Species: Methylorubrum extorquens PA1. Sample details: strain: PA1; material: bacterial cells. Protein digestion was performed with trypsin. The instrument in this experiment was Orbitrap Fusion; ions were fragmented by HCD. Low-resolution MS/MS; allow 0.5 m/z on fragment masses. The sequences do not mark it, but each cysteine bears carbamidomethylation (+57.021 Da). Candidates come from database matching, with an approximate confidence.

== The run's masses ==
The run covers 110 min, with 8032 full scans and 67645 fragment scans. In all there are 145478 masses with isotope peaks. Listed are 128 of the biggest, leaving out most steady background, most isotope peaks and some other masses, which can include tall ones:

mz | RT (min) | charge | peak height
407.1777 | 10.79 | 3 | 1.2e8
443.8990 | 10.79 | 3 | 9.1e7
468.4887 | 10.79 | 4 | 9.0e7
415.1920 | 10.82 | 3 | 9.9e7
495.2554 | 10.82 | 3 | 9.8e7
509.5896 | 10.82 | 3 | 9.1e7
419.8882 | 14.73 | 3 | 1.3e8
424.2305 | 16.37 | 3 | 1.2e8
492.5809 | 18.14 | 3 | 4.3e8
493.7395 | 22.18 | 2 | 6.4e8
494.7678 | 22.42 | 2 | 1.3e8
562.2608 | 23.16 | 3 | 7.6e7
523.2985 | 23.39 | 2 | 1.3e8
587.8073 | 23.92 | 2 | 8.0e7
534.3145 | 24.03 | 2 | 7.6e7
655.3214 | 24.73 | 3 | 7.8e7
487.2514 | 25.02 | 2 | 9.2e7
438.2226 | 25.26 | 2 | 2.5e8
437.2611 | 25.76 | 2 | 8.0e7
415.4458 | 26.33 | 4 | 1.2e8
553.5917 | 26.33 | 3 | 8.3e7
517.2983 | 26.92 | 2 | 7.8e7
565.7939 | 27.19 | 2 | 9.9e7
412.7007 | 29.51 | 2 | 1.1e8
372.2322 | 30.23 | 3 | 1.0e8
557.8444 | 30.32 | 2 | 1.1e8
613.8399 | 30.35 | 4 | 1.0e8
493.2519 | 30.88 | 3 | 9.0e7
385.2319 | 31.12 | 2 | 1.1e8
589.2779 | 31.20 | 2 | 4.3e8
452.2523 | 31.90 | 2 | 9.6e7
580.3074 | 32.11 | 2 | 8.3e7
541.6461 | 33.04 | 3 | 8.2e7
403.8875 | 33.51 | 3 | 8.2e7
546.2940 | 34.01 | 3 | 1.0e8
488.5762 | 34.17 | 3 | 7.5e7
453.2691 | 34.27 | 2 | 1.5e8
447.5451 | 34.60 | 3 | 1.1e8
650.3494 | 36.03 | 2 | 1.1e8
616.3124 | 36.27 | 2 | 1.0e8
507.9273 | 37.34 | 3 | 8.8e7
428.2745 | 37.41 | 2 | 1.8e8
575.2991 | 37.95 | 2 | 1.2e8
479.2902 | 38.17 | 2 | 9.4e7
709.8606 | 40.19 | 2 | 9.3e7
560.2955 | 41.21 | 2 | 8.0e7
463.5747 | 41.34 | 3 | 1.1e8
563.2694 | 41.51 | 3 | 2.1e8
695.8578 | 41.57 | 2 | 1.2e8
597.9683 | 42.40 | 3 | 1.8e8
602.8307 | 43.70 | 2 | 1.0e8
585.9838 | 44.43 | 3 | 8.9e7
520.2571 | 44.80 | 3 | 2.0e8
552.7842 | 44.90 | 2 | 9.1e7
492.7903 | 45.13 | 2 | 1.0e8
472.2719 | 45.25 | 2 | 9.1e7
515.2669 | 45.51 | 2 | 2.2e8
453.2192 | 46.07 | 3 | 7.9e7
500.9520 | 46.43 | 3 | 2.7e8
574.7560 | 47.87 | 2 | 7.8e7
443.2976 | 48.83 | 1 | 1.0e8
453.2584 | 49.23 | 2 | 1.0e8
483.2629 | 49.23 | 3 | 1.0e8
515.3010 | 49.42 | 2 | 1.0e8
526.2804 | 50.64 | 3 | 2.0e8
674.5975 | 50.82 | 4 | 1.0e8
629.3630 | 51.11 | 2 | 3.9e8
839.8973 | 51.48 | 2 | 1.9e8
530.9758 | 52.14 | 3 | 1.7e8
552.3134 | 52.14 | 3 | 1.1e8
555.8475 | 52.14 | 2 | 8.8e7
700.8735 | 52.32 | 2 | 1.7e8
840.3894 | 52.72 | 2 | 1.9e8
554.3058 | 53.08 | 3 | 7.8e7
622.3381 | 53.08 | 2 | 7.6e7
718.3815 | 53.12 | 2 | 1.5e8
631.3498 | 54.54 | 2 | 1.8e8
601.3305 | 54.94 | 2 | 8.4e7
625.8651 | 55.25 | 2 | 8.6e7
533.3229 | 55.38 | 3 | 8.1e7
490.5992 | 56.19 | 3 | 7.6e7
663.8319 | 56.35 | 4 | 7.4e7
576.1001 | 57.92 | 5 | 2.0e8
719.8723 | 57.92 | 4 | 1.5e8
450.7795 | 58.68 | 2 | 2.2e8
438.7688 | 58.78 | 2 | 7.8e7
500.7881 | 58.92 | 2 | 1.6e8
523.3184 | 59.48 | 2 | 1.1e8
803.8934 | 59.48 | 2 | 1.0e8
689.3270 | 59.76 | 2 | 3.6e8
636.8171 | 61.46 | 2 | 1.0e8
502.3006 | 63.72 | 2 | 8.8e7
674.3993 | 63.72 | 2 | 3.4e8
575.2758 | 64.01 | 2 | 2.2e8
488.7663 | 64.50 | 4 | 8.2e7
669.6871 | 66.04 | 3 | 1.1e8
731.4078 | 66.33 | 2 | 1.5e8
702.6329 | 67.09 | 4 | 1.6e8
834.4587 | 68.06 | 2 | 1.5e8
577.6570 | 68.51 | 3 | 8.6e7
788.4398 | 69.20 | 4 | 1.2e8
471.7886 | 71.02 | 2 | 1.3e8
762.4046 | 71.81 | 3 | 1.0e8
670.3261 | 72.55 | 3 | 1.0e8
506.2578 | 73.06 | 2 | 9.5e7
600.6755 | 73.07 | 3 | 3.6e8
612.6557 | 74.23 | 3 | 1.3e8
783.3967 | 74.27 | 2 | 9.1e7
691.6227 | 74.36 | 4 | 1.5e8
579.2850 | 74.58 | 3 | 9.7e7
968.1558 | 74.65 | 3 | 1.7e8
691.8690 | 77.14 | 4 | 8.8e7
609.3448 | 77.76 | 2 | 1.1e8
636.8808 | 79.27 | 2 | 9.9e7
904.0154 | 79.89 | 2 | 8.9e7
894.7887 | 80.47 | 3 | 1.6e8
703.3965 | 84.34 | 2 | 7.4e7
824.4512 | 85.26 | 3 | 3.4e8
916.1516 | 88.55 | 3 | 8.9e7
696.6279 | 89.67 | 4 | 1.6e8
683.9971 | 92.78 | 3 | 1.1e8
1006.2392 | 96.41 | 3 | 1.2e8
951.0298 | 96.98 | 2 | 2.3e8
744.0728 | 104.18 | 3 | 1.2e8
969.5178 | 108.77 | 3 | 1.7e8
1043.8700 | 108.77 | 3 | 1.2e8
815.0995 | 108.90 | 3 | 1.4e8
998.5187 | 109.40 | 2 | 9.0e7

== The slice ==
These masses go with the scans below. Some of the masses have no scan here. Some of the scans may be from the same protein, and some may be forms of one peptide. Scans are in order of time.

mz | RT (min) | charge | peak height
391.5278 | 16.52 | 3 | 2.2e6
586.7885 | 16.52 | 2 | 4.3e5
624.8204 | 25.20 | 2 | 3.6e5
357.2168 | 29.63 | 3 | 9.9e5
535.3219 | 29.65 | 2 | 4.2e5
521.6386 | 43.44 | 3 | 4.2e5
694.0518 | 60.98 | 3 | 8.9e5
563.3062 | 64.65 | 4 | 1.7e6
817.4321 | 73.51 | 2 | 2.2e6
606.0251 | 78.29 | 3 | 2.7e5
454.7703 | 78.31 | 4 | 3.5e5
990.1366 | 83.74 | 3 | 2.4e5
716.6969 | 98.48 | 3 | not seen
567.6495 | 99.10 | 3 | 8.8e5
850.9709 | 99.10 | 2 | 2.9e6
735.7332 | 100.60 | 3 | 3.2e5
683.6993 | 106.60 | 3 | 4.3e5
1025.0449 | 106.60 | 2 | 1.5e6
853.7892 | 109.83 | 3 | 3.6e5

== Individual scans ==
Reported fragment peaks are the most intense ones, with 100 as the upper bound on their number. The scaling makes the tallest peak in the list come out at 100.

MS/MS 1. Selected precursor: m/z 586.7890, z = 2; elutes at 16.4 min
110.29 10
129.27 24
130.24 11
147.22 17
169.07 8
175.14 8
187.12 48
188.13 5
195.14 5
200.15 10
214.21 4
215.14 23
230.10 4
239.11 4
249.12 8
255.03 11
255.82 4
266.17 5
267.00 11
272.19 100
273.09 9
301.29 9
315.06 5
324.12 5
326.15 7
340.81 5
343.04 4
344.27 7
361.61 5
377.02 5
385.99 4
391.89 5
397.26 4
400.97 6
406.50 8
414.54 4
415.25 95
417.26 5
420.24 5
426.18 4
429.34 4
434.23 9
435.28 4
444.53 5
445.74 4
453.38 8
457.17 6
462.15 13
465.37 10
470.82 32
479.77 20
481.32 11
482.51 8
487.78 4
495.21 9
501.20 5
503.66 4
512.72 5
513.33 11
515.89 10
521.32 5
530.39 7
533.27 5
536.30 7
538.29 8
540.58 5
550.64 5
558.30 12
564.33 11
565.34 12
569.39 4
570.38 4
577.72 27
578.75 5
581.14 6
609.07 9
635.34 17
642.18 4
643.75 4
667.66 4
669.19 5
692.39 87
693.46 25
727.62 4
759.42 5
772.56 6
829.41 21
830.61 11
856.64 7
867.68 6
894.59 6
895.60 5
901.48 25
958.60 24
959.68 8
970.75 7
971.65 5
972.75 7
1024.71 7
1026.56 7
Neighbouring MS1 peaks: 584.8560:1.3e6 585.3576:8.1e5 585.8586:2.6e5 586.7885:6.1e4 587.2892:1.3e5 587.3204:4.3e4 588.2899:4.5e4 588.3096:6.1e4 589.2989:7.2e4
Call: TLEHGAYEPR (99%)
From: Threonine synthase (BK022_13840, A0A1S1P8E9, Methylorubrum extorquens)
Annotation: 175.14 y1, 187.12 a2, 215.14 b2, 272.19 y2, 326.15 b3-H2O, 344.27 b3, 415.25 y7++, 453.38 a4, 470.82 y8-H2O++, 479.77 y8++, 481.32 b4, 538.29 b5, 564.33 y4, 577.72 precursor-H2O++, 635.34 y5, 692.39 y6, 693.46 y6 isotope, 829.41 y7, 901.48 b8, 958.60 y8, 959.68 y8 isotope

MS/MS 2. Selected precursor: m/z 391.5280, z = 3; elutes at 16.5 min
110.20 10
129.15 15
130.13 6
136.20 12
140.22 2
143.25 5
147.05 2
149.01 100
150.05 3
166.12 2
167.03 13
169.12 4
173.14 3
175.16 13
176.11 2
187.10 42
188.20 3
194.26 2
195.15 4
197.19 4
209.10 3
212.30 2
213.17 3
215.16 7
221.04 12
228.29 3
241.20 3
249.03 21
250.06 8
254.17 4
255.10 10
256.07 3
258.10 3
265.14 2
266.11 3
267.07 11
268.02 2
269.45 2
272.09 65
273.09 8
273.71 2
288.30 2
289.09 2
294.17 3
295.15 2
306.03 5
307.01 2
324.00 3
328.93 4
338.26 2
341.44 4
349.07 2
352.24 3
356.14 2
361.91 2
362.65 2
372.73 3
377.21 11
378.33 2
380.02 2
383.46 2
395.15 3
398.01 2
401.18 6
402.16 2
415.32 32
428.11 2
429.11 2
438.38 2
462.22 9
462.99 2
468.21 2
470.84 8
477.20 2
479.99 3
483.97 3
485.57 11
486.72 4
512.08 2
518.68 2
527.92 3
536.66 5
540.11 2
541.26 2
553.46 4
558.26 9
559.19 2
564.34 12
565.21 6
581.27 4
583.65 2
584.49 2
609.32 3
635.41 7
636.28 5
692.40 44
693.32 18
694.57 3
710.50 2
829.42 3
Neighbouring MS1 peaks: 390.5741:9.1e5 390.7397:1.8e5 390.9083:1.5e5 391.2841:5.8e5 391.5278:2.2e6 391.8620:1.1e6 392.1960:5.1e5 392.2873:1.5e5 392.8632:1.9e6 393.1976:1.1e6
Same neutral mass as scan 1, at another charge and at about the same time. The peaks in common include that scan's b2, y1, y2, y4, y5, y6, y7 and y7++.
Call: TLEHGAYEPR (99%)
From: Threonine synthase (BK022_13840, A0A1S1P8E9, Methylorubrum extorquens)
Annotation: 110.20 H immonium, 136.20 Y immonium, 175.16 y1, 187.10 a2, 197.19 b2-H2O, 215.16 b2, 255.10 y2-NH3, 272.09 y2, 401.18 y3, 402.16 y3 isotope, 415.32 y7++, 470.84 y8-H2O++, 564.34 y4, 609.32 b6, 635.41 y5, 692.40 y6, 693.32 y6 isotope, 829.42 y7

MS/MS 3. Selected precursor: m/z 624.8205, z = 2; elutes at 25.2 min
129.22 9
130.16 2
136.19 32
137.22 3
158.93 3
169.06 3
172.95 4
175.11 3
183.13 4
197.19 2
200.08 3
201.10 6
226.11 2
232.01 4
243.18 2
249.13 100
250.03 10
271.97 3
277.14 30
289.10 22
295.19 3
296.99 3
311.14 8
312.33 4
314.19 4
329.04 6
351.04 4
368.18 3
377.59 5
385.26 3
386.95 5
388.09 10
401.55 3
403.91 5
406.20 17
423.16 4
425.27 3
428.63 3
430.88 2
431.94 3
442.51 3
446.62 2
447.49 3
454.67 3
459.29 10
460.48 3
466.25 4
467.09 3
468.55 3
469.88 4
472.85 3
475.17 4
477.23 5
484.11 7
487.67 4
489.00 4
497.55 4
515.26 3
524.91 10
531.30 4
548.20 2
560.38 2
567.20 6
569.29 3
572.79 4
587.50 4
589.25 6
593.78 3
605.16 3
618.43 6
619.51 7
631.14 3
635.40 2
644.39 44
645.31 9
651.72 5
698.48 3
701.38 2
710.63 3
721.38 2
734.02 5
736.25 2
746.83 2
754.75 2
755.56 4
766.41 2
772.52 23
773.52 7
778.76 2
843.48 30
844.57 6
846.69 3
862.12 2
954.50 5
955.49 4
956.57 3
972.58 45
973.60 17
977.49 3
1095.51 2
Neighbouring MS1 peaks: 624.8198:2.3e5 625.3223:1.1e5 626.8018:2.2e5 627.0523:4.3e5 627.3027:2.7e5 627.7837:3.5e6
Call: YIEAQGQAVGGR (99%)
From: histidine kinase (KEC54_25500, A0AAX3WGB6, Methylorubrum extorquens)
Annotation: 175.11 y1, 249.13 a2, 277.14 b2, 289.10 y3, 388.09 b3-H2O or y4, 406.20 b3, 459.29 y5 or b4-H2O, 477.23 b4, 644.39 y7, 772.52 y8, 773.52 y8 isotope, 843.48 y9, 844.57 y9 isotope, 954.50 y10-H2O, 972.58 y10, 973.60 y10 isotope

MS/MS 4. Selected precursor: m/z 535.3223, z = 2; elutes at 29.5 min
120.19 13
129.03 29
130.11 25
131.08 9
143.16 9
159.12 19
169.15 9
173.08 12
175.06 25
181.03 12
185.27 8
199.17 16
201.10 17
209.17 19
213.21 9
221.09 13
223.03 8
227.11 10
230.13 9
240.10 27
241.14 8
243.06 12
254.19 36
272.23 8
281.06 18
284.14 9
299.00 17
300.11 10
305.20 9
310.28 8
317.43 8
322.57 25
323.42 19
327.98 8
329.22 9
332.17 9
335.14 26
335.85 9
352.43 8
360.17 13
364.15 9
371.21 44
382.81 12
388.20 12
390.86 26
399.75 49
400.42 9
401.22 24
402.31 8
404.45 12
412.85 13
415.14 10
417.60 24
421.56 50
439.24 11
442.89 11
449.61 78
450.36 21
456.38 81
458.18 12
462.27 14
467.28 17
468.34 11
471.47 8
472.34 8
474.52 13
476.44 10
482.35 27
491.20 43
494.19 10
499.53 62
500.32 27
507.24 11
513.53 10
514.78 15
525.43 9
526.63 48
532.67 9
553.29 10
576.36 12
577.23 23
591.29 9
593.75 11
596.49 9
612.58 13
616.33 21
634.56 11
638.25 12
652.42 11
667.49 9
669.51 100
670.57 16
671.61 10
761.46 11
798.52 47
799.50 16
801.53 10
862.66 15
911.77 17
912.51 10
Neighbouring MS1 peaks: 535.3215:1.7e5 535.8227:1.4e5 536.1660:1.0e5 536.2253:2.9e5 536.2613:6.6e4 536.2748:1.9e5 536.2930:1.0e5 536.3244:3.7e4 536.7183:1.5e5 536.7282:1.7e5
Call: ASLEGLKPVR (99%)
From: Ribosomal protein L11 methyltransferase (prmA, A0AAX3WGF6, Methylorubrum extorquens)
Annotation: 159.12 b2, 175.06 y1, 254.19 b3-H2O, 272.23 b3, 371.21 y3, 399.75 y7++, 401.22 b4, 402.31 b4 isotope, 456.38 y8++, 458.18 b5, 482.35 y4-NH3, 499.53 y4 or y9++, 526.63 precursor-H2O++, 553.29 b6-H2O, 652.42 y6-NH3, 669.51 y6, 670.57 y6 isotope, 798.52 y7, 799.50 y7 isotope

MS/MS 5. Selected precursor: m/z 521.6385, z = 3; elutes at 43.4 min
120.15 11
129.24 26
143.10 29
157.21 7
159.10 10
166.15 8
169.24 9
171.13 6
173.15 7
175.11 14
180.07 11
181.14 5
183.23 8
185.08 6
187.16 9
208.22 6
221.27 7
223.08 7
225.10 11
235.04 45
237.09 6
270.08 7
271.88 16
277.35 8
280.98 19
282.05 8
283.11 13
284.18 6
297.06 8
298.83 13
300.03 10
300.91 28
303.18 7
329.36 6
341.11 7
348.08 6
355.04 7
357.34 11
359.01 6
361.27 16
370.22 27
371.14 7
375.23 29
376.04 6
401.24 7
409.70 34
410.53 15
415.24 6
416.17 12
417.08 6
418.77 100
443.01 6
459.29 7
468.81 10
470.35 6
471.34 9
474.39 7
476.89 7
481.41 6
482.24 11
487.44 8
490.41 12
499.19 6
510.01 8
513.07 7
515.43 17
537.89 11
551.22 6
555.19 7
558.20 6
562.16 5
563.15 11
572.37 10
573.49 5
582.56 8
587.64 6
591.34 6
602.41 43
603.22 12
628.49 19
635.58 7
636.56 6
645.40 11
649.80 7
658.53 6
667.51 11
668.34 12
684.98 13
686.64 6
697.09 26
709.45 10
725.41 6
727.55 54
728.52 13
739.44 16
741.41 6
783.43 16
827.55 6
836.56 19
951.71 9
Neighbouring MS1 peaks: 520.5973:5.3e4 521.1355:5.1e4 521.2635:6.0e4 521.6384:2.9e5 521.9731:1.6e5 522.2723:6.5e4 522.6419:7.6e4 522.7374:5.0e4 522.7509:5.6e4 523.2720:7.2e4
Call: KTGLVLDPHSAIGVR (99%)
From: Threonine synthase (BK022_13840, A0A1S1P8E9, Methylorubrum extorquens)
Annotation: 175.11 y1, 370.22 y7++, 409.70 y8-H2O++, 418.77 y8++, 471.34 a5, 515.43 y5, 582.56 y11++, 602.41 y6, 603.22 y6 isotope, 645.40 b13++, 667.51 y13++, 727.55 b7, 728.52 b7 isotope, 739.44 y7, 836.56 y8

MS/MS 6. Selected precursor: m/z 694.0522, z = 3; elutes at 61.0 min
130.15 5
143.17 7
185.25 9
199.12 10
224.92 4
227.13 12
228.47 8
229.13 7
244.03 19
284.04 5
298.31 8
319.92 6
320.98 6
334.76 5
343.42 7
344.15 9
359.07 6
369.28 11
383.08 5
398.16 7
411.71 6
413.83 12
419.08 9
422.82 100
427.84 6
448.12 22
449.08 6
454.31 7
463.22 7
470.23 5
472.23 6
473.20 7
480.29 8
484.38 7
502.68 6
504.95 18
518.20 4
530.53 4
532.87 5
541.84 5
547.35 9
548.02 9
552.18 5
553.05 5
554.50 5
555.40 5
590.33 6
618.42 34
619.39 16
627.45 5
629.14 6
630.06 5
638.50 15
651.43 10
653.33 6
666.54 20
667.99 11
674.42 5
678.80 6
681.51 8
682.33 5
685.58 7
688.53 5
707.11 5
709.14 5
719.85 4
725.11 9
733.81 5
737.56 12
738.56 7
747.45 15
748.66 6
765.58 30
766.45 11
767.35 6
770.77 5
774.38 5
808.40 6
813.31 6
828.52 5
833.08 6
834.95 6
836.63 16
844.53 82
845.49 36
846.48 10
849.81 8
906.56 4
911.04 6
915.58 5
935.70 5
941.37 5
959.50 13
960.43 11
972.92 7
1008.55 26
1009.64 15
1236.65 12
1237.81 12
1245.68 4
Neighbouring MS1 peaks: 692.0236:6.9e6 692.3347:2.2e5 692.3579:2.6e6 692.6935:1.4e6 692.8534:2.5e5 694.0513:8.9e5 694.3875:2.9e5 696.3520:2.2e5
Call: VLRTPVVAGDLDPEAVTTAR (99%)
From: Ribosomal protein L11 methyltransferase (prmA, A0AAX3WGF6, Methylorubrum extorquens)
Annotation: 185.25 a2 or b3++, 229.13 y2-NH3, 369.28 b3, 419.08 b8++, 422.82 y8++, 504.95 b10++, 547.35 y5, 618.42 y6, 619.39 y6 isotope, 638.50 a6, 666.54 b6, 737.56 a7, 747.45 y7, 765.58 b7, 766.45 b7 isotope, 836.63 b8, 844.53 y8, 845.49 y8 isotope, 959.50 y9, 1008.55 b10, 1009.64 b10 isotope, 1236.65 b12

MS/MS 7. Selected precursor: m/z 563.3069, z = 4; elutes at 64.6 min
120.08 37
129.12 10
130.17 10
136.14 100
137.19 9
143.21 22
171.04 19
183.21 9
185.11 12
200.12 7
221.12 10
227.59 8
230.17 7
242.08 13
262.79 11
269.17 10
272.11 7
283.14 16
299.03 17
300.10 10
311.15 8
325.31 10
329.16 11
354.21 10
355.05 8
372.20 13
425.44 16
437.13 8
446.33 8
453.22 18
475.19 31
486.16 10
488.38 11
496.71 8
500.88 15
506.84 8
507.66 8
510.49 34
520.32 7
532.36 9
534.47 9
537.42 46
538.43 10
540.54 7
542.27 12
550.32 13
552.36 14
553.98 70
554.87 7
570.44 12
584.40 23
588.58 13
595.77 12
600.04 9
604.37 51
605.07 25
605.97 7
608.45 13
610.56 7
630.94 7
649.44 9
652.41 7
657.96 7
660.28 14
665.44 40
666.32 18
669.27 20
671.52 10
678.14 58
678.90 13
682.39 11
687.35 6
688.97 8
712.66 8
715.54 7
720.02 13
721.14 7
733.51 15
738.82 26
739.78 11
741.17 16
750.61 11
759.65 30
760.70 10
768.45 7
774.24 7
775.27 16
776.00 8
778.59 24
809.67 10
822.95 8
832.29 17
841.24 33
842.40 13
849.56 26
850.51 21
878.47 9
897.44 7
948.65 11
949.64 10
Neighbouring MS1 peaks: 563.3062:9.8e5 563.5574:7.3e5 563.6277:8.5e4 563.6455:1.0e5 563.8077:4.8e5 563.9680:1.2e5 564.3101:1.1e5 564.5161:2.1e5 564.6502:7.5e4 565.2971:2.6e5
Call: VAAQTVYYFTSAVALGAPHRK (99%)
From: Threonine synthase (BK022_13840, A0A1S1P8E9, Methylorubrum extorquens)
Annotation: 120.08 F immonium, 129.12 y1-H2O, 130.17 y1-NH3, 136.14 Y immonium, 143.21 a2, 475.19 y9++, 510.49 y10++, 520.32 y4-NH3, 537.42 y4, 538.43 y4 isotope, 552.36 b6-H2O, 553.98 y11++, 570.44 b6, 604.37 y12++, 608.45 y5, 665.44 y6, 666.32 y6 isotope, 678.14 y13++, 733.51 b7, 759.65 y14++, 778.59 y7, 841.24 y15++, 849.56 y8, 878.47 b8-H2O, 948.65 y9

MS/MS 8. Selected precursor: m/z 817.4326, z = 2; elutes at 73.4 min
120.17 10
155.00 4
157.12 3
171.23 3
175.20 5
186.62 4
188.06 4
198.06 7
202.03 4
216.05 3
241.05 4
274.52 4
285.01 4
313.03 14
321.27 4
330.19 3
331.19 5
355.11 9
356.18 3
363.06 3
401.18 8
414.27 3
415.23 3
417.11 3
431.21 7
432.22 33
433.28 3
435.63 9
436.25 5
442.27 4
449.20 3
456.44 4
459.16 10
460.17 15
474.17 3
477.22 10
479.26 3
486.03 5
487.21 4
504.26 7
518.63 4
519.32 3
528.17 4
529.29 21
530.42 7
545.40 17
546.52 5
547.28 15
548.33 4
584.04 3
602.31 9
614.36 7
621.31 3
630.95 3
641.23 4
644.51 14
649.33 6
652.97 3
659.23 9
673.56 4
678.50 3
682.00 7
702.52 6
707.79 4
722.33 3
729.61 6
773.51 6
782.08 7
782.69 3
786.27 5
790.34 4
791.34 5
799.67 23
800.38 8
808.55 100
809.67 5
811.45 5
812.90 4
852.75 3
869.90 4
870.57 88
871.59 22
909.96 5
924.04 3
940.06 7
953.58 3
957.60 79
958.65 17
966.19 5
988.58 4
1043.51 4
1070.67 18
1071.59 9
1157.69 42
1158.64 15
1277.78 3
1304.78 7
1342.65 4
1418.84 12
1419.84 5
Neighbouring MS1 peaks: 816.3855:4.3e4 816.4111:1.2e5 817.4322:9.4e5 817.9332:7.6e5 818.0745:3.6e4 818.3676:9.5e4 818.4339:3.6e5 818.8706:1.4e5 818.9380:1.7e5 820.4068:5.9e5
Call: QSGGFSLSPEVLGTVR (99%)
From: Threonine synthase (BK022_13840, A0A1S1P8E9, Methylorubrum extorquens)
Annotation: 120.17 F immonium, 157.12 y1-H2O, 175.20 y1, 188.06 a2, 198.06 b2-H2O, 216.05 b2, 313.03 b4-NH3, 330.19 b4, 414.27 y4-H2O, 432.22 y4, 433.28 y4 isotope, 435.63 y8++, 449.20 a5, 459.16 b5-H2O, 460.17 b5-NH3, 477.22 b5, 545.40 y5, 546.52 y5 isotope, 547.28 b6-NH3, 548.33 b6-NH3 isotope, 644.51 y6, 649.33 a7, 659.23 b7-H2O, 773.51 y7, 808.55 precursor-H2O++, 870.57 y8, 871.59 y8 isotope, 957.60 y9, 958.65 y9 isotope, 1070.67 y10, 1157.69 y11, 1158.64 y11 isotope, 1304.78 y12, 1342.65 b14-H2O, 1418.84 y14, 1419.84 y14 isotope

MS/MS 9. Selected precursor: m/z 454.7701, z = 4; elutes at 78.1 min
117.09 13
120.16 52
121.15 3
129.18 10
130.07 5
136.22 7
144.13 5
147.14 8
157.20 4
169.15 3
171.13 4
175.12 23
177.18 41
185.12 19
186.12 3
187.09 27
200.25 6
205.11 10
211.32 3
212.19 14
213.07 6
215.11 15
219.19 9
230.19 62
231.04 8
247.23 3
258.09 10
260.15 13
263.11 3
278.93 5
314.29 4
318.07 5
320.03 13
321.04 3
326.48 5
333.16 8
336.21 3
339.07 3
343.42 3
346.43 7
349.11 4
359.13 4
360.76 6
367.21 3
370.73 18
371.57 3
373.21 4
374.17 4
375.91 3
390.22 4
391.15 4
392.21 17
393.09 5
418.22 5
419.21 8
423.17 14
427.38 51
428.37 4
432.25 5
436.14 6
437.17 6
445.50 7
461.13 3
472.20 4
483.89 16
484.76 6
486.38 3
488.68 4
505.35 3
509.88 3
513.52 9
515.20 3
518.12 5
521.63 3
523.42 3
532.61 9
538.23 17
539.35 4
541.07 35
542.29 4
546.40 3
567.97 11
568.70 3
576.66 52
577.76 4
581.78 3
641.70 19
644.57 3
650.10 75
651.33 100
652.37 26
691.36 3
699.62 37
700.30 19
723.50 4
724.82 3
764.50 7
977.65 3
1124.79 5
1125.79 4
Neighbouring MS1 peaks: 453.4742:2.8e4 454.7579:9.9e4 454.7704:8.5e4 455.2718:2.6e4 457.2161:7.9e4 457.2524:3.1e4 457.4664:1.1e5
Call: GFDVVFANILARPLKR (99%)
From: Ribosomal protein L11 methyltransferase (prmA, A0AAX3WGF6, Methylorubrum extorquens)
Annotation: 120.16 F immonium, 175.12 y1, 177.18 a2, 187.09 b2-H2O, 205.11 b2, 320.03 b3, 370.73 y6++, 419.21 b4, 427.38 y7++, 483.89 y8++, 513.52 y4, 518.12 b5, 538.23 y14+++, 541.07 y9++, 576.66 y10++, 650.10 y11++, 651.33 y5-H2O, 699.62 y12++

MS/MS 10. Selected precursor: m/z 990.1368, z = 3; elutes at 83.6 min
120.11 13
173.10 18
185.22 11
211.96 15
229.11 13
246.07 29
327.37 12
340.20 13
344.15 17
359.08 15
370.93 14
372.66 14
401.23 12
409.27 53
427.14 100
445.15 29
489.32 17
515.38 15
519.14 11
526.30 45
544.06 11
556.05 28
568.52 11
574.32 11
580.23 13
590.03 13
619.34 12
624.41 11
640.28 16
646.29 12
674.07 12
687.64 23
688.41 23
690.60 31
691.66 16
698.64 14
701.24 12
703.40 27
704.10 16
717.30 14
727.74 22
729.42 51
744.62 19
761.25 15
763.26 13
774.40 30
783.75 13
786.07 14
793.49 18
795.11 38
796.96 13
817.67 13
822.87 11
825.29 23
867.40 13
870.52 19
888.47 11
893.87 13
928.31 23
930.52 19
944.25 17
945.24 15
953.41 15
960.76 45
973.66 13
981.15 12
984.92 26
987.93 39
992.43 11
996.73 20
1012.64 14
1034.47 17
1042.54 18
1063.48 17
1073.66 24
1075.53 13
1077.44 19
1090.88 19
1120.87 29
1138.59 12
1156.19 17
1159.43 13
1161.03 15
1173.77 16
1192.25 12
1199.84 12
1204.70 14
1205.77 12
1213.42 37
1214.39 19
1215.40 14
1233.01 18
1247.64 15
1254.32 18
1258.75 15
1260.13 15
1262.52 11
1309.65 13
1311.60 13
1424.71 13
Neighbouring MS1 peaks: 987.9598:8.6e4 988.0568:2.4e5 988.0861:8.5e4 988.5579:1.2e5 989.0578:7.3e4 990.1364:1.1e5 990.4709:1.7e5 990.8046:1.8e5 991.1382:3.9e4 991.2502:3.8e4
Call: [Gln->pyro-Glu]-QMTTVNAPNVHALAIDGNFDDCQNIVK (90%)
From: Threonine synthase (BK022_13840, A0A1S1P8E9, Methylorubrum extorquens)
Annotation: 120.11 F immonium, 229.11 y2-NH3, 246.07 y2, 344.15 b3, 359.08 y3, 427.14 b4-H2O, 445.15 b4, 526.30 b5-H2O, 624.41 b12++, 640.28 b6-H2O, 729.42 b7, 761.25 y6, 1120.87 y20++, 1138.59 y9, 1156.19 y21++, 1213.42 y22++, 1247.64 b12, 1262.52 y23++, 1309.65 y11, 1424.71 y12

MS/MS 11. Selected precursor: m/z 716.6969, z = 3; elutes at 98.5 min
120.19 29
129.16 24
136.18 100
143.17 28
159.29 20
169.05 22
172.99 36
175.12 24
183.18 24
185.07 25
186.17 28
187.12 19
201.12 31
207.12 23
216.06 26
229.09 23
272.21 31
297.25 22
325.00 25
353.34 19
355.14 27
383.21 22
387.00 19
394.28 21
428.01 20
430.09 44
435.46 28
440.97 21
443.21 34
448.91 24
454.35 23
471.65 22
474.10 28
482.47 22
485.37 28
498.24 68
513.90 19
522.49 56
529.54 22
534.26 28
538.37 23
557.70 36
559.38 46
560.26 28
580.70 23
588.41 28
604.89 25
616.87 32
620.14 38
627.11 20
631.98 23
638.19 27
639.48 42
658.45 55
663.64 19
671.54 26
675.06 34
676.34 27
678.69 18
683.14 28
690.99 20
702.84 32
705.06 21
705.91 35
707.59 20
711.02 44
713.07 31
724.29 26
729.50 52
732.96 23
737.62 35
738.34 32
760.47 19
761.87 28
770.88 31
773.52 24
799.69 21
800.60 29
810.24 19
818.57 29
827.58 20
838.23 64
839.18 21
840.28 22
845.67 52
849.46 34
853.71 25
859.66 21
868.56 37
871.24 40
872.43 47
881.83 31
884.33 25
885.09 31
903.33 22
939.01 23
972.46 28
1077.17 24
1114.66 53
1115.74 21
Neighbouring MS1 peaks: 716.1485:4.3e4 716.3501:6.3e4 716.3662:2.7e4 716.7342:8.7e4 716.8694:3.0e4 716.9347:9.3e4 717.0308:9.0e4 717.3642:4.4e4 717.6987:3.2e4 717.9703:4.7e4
Call: SPDGALAFVNAAYAAAVEAPSR (99%)
From: histidine kinase (KEC54_25500, A0AAX3WGB6, Methylorubrum extorquens)
Annotation: 120.19 F immonium, 136.18 Y immonium, 175.12 y1, 272.21 a3, 522.49 b11++, 557.70 b12++, 559.38 y5, 639.48 b13++, 658.45 y6, 675.06 b14++, 729.50 y7, 800.60 y8, 1114.66 b12, 1115.74 b12 isotope

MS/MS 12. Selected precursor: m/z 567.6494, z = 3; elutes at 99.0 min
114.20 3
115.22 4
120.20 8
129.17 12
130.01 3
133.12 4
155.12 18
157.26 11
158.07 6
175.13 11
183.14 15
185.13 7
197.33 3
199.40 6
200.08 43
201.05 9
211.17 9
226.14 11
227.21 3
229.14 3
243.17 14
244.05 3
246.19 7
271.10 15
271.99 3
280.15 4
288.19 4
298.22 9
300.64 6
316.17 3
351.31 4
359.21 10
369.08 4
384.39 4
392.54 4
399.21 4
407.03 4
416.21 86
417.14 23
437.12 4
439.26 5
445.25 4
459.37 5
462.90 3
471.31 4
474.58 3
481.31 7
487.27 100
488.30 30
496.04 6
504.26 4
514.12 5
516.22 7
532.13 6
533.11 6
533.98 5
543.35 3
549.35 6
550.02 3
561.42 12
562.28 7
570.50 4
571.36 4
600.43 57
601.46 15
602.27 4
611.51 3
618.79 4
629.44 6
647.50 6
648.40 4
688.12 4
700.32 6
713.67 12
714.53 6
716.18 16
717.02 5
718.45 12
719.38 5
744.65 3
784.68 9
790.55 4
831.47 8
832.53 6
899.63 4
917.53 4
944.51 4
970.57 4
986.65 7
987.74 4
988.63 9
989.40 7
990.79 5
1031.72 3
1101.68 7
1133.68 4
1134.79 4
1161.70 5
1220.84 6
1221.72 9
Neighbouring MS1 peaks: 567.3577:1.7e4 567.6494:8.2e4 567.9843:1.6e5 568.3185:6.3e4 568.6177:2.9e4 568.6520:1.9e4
Call: GAAAPLSFSDALLAGLAR (99%)
From: Threonine synthase (BK022_13840, A0A1S1P8E9, Methylorubrum extorquens)
Annotation: 120.20 F immonium, 129.17 b2, 175.13 y1, 200.08 b3, 229.14 y2-NH3, 243.17 a4, 246.19 y2, 271.10 b4, 359.21 y3, 399.21 y4-NH3, 416.21 y4, 417.14 y4 isotope, 481.31 b6, 487.27 y5, 488.30 y5 isotope, 600.43 y6, 601.46 y6 isotope, 716.18 y14++, 784.68 y8, 917.53 b10, 986.65 y10, 987.74 y10 isotope, 1101.68 b12, 1133.68 y11, 1134.79 y11 isotope

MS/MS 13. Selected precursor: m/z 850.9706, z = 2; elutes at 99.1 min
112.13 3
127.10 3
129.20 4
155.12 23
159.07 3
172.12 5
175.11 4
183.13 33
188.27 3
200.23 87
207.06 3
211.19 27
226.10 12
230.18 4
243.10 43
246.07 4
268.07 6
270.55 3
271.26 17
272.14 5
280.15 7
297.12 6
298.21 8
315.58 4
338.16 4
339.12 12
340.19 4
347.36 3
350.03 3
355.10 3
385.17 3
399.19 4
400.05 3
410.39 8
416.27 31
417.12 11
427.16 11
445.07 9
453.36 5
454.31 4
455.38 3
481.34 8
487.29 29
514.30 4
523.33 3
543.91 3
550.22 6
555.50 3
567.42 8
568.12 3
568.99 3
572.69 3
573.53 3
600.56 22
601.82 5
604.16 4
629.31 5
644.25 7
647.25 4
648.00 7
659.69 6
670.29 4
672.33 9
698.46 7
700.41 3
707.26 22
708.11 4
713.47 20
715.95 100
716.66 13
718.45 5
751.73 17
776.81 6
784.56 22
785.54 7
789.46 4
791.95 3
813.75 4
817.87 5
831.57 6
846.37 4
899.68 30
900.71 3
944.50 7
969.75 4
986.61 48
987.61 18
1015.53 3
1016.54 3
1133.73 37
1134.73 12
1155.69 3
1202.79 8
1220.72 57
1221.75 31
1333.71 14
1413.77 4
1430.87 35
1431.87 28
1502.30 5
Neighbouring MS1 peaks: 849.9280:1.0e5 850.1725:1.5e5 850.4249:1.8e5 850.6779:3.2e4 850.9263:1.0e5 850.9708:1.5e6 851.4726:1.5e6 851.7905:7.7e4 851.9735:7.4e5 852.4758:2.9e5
Same neutral mass as scan 12, at another charge and at about the same time. The peaks in common include scan 12's y2, y4, y5, y6, y8, y10, y11 and y14++.
Call: GAAAPLSFSDALLAGLAR (99%)
From: Threonine synthase (BK022_13840, A0A1S1P8E9, Methylorubrum extorquens)
Annotation: 129.20 b2, 172.12 a3, 175.11 y1, 200.23 b3, 243.10 a4, 246.07 y2, 271.26 b4, 416.27 y4, 417.12 y4 isotope, 453.36 a6, 481.34 b6, 487.29 y5, 550.22 b7-H2O, 567.42 y11++, 600.56 y6, 713.47 y7, 715.95 y14++, 751.73 y15++, 784.56 y8, 785.54 y8 isotope, 899.68 y9, 900.71 y9 isotope, 986.61 y10, 987.61 y10 isotope, 1133.73 y11, 1134.73 y11 isotope, 1202.79 y12-H2O, 1220.72 y12, 1221.75 y12 isotope, 1333.71 y13, 1413.77 y14-NH3, 1430.87 y14, 1431.87 y14 isotope

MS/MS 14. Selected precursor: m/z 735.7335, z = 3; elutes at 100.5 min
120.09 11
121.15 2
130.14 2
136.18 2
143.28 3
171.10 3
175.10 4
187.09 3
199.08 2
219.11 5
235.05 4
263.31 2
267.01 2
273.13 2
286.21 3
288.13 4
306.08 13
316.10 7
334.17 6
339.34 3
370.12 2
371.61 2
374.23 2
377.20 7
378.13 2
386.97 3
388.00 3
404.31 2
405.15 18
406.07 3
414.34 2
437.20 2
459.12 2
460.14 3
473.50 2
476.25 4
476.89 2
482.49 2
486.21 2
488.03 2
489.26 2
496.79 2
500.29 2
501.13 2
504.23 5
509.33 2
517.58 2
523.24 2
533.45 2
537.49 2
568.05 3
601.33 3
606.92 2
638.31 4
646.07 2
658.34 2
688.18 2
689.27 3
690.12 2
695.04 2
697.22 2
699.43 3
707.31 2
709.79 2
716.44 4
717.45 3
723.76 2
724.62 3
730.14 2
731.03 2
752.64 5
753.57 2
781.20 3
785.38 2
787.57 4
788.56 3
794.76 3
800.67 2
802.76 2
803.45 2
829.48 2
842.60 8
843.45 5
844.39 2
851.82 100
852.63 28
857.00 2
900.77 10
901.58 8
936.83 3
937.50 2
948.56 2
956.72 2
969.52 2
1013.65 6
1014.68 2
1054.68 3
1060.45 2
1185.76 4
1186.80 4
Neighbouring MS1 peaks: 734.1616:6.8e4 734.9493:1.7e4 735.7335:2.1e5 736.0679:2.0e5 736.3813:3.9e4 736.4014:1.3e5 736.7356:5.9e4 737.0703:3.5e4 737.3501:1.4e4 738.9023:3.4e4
Call: VSFAVPTGNFGDILAGWVAKR (99%)
From: Threonine synthase (BK022_13840, A0A1S1P8E9, Methylorubrum extorquens)
Annotation: 120.09 F immonium, 175.10 y1, 187.09 b2, 306.08 a3, 334.17 b3, 374.23 y3, 405.15 b4, 406.07 b4 isotope, 504.23 b5, 601.33 b6, 716.44 y6, 752.64 y14++, 787.57 y7, 851.82 y16++, 900.77 y8 or y17++, 1013.65 y9, 1014.68 y9 isotope, 1185.76 y11, 1186.80 y11 isotope

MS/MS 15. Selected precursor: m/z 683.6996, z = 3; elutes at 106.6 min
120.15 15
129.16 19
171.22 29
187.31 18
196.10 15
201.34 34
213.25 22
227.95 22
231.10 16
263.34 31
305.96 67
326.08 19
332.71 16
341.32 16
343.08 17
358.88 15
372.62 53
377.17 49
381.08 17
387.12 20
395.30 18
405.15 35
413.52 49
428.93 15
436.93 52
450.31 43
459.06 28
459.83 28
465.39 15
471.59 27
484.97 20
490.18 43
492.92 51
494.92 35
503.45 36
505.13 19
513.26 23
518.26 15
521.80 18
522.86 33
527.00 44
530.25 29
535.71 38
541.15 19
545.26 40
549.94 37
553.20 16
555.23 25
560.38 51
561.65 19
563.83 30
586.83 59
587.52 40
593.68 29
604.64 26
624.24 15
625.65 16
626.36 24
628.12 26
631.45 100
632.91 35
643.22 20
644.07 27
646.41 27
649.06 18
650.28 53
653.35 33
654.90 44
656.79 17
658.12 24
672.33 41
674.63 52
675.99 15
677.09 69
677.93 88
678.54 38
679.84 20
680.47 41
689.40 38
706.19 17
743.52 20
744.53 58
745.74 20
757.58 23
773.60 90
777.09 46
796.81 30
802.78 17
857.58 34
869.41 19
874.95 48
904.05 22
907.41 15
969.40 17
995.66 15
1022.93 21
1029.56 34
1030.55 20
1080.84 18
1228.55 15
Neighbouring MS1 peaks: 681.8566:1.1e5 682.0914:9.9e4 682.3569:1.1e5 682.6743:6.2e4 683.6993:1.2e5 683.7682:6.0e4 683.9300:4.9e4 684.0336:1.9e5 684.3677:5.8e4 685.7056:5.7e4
Against scan 14, the neutral mass is about 156.10 Da lighter. Shared peaks include that scan's b2 and b4. Moved by the same mass, divided by the ion's charge: that scan's y6 to 560.38 (y5 here), y7 to 631.45 (y6 here), y9 to 857.58 (y8 here), y11 to 1029.56 (y10 here), y14++ to 674.63 (y13++ here).
Call: VSFAVPTGNFGDILAGWVAK (99%)
From: Threonine synthase (BK022_13840, A0A1S1P8E9, Methylorubrum extorquens)
Annotation: 120.15 F immonium, 129.16 y1-H2O, 187.31 b2, 405.15 b4, 503.45 y4, 560.38 y5, 631.45 y6, 653.35 b13++, 674.63 y13++, 677.93 precursor-H2O+++, 744.53 y7, 773.60 y15++, 857.58 y8, 1029.56 y10, 1030.55 y10 isotope

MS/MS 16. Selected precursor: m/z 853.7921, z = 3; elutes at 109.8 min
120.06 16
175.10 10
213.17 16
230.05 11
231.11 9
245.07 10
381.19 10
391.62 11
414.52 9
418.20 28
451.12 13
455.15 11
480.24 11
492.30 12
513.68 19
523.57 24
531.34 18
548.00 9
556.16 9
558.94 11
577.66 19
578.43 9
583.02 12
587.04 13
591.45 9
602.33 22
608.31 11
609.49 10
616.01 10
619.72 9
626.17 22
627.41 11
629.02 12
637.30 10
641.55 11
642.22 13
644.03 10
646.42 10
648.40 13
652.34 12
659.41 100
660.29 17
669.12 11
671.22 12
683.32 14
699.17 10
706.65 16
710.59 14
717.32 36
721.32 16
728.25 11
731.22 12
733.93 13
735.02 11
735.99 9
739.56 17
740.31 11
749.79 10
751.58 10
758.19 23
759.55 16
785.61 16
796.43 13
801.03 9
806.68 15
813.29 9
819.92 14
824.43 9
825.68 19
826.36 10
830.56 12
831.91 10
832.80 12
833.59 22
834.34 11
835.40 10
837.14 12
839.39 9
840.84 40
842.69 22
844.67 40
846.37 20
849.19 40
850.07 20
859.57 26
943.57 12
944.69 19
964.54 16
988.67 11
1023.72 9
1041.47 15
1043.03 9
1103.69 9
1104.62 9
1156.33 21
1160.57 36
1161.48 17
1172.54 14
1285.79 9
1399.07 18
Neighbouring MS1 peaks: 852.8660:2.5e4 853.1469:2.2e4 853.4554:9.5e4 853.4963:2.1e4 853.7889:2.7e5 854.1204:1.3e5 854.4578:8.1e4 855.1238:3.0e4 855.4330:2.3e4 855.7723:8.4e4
Call: SPLTNIIGFTQLLGDETVGALNER picked at isotope +1 (99%)
From: histidine kinase (KEC54_25500, A0AAX3WGB6, Methylorubrum extorquens)
Annotation: 120.06 F immonium, 175.10 y1, 381.19 b4-H2O, 418.20 y3, 531.34 y4, 602.33 y5, 608.31 b6-H2O, 637.30 y12++, 659.41 y6, 660.29 y6 isotope, 739.56 b7, 758.19 y14++, 796.43 b8, 859.57 y8, 943.57 b9, 988.67 y9, 1023.72 y19++, 1103.69 y10, 1160.57 y11, 1161.48 y11 isotope, 1172.54 b11, 1285.79 b12

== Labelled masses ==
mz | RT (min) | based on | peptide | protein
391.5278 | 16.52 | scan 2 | TLEHGAYEPR | Threonine synthase (A0A1S1P8E9)
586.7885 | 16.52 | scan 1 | TLEHGAYEPR | Threonine synthase (A0A1S1P8E9)
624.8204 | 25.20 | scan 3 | YIEAQGQAVGGR | histidine kinase (A0AAX3WGB6)
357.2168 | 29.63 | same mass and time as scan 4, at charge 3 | ASLEGLKPVR | prmA
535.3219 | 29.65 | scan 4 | ASLEGLKPVR | prmA
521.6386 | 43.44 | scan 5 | KTGLVLDPHSAIGVR | Threonine synthase (A0A1S1P8E9)
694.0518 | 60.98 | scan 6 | VLRTPVVAGDLDPEAVTTAR | prmA
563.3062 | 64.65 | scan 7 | VAAQTVYYFTSAVALGAPHRK | Threonine synthase (A0A1S1P8E9)
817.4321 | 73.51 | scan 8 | QSGGFSLSPEVLGTVR | Threonine synthase (A0A1S1P8E9)
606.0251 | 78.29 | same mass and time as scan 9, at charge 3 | GFDVVFANILARPLKR | prmA
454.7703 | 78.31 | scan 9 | GFDVVFANILARPLKR | prmA
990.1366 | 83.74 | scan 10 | [Gln->pyro-Glu]-QMTTVNAPNVHALAIDGNFDDCQNIVK | Threonine synthase (A0A1S1P8E9)
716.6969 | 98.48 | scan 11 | SPDGALAFVNAAYAAAVEAPSR | histidine kinase (A0AAX3WGB6)
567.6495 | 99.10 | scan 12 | GAAAPLSFSDALLAGLAR | Threonine synthase (A0A1S1P8E9)
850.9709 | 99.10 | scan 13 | GAAAPLSFSDALLAGLAR | Threonine synthase (A0A1S1P8E9)
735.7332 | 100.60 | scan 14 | VSFAVPTGNFGDILAGWVAKR | Threonine synthase (A0A1S1P8E9)
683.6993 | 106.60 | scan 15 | VSFAVPTGNFGDILAGWVAK | Threonine synthase (A0A1S1P8E9)
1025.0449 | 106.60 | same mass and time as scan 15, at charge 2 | VSFAVPTGNFGDILAGWVAK | Threonine synthase (A0A1S1P8E9)
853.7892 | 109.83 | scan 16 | SPLTNIIGFTQLLGDETVGALNER picked at isotope +1 | histidine kinase (A0AAX3WGB6)

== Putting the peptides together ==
- Scans 1, 2, 5, 7, 8, 10, 12, 13, 14 and 15: 8 peptides of Threonine synthase (BK022_13840, A0A1S1P8E9, Methylorubrum extorquens). These scans cover residues 8-25, 176-202, 227-268, 289-298, 340-355 and 378-392 of its 470 residues.
- Scans 3, 11 and 16: 3 peptides of histidine kinase (KEC54_25500, A0AAX3WGB6, Methylorubrum extorquens). These scans cover residues 186-197, 244-265 and 620-643 of its 842 residues.
- Scans 4, 6 and 9: 3 peptides of Ribosomal protein L11 methyltransferase (prmA, A0AAX3WGF6, Methylorubrum extorquens). These scans cover residues 95-104, 178-197 and 227-242 of its 305 residues.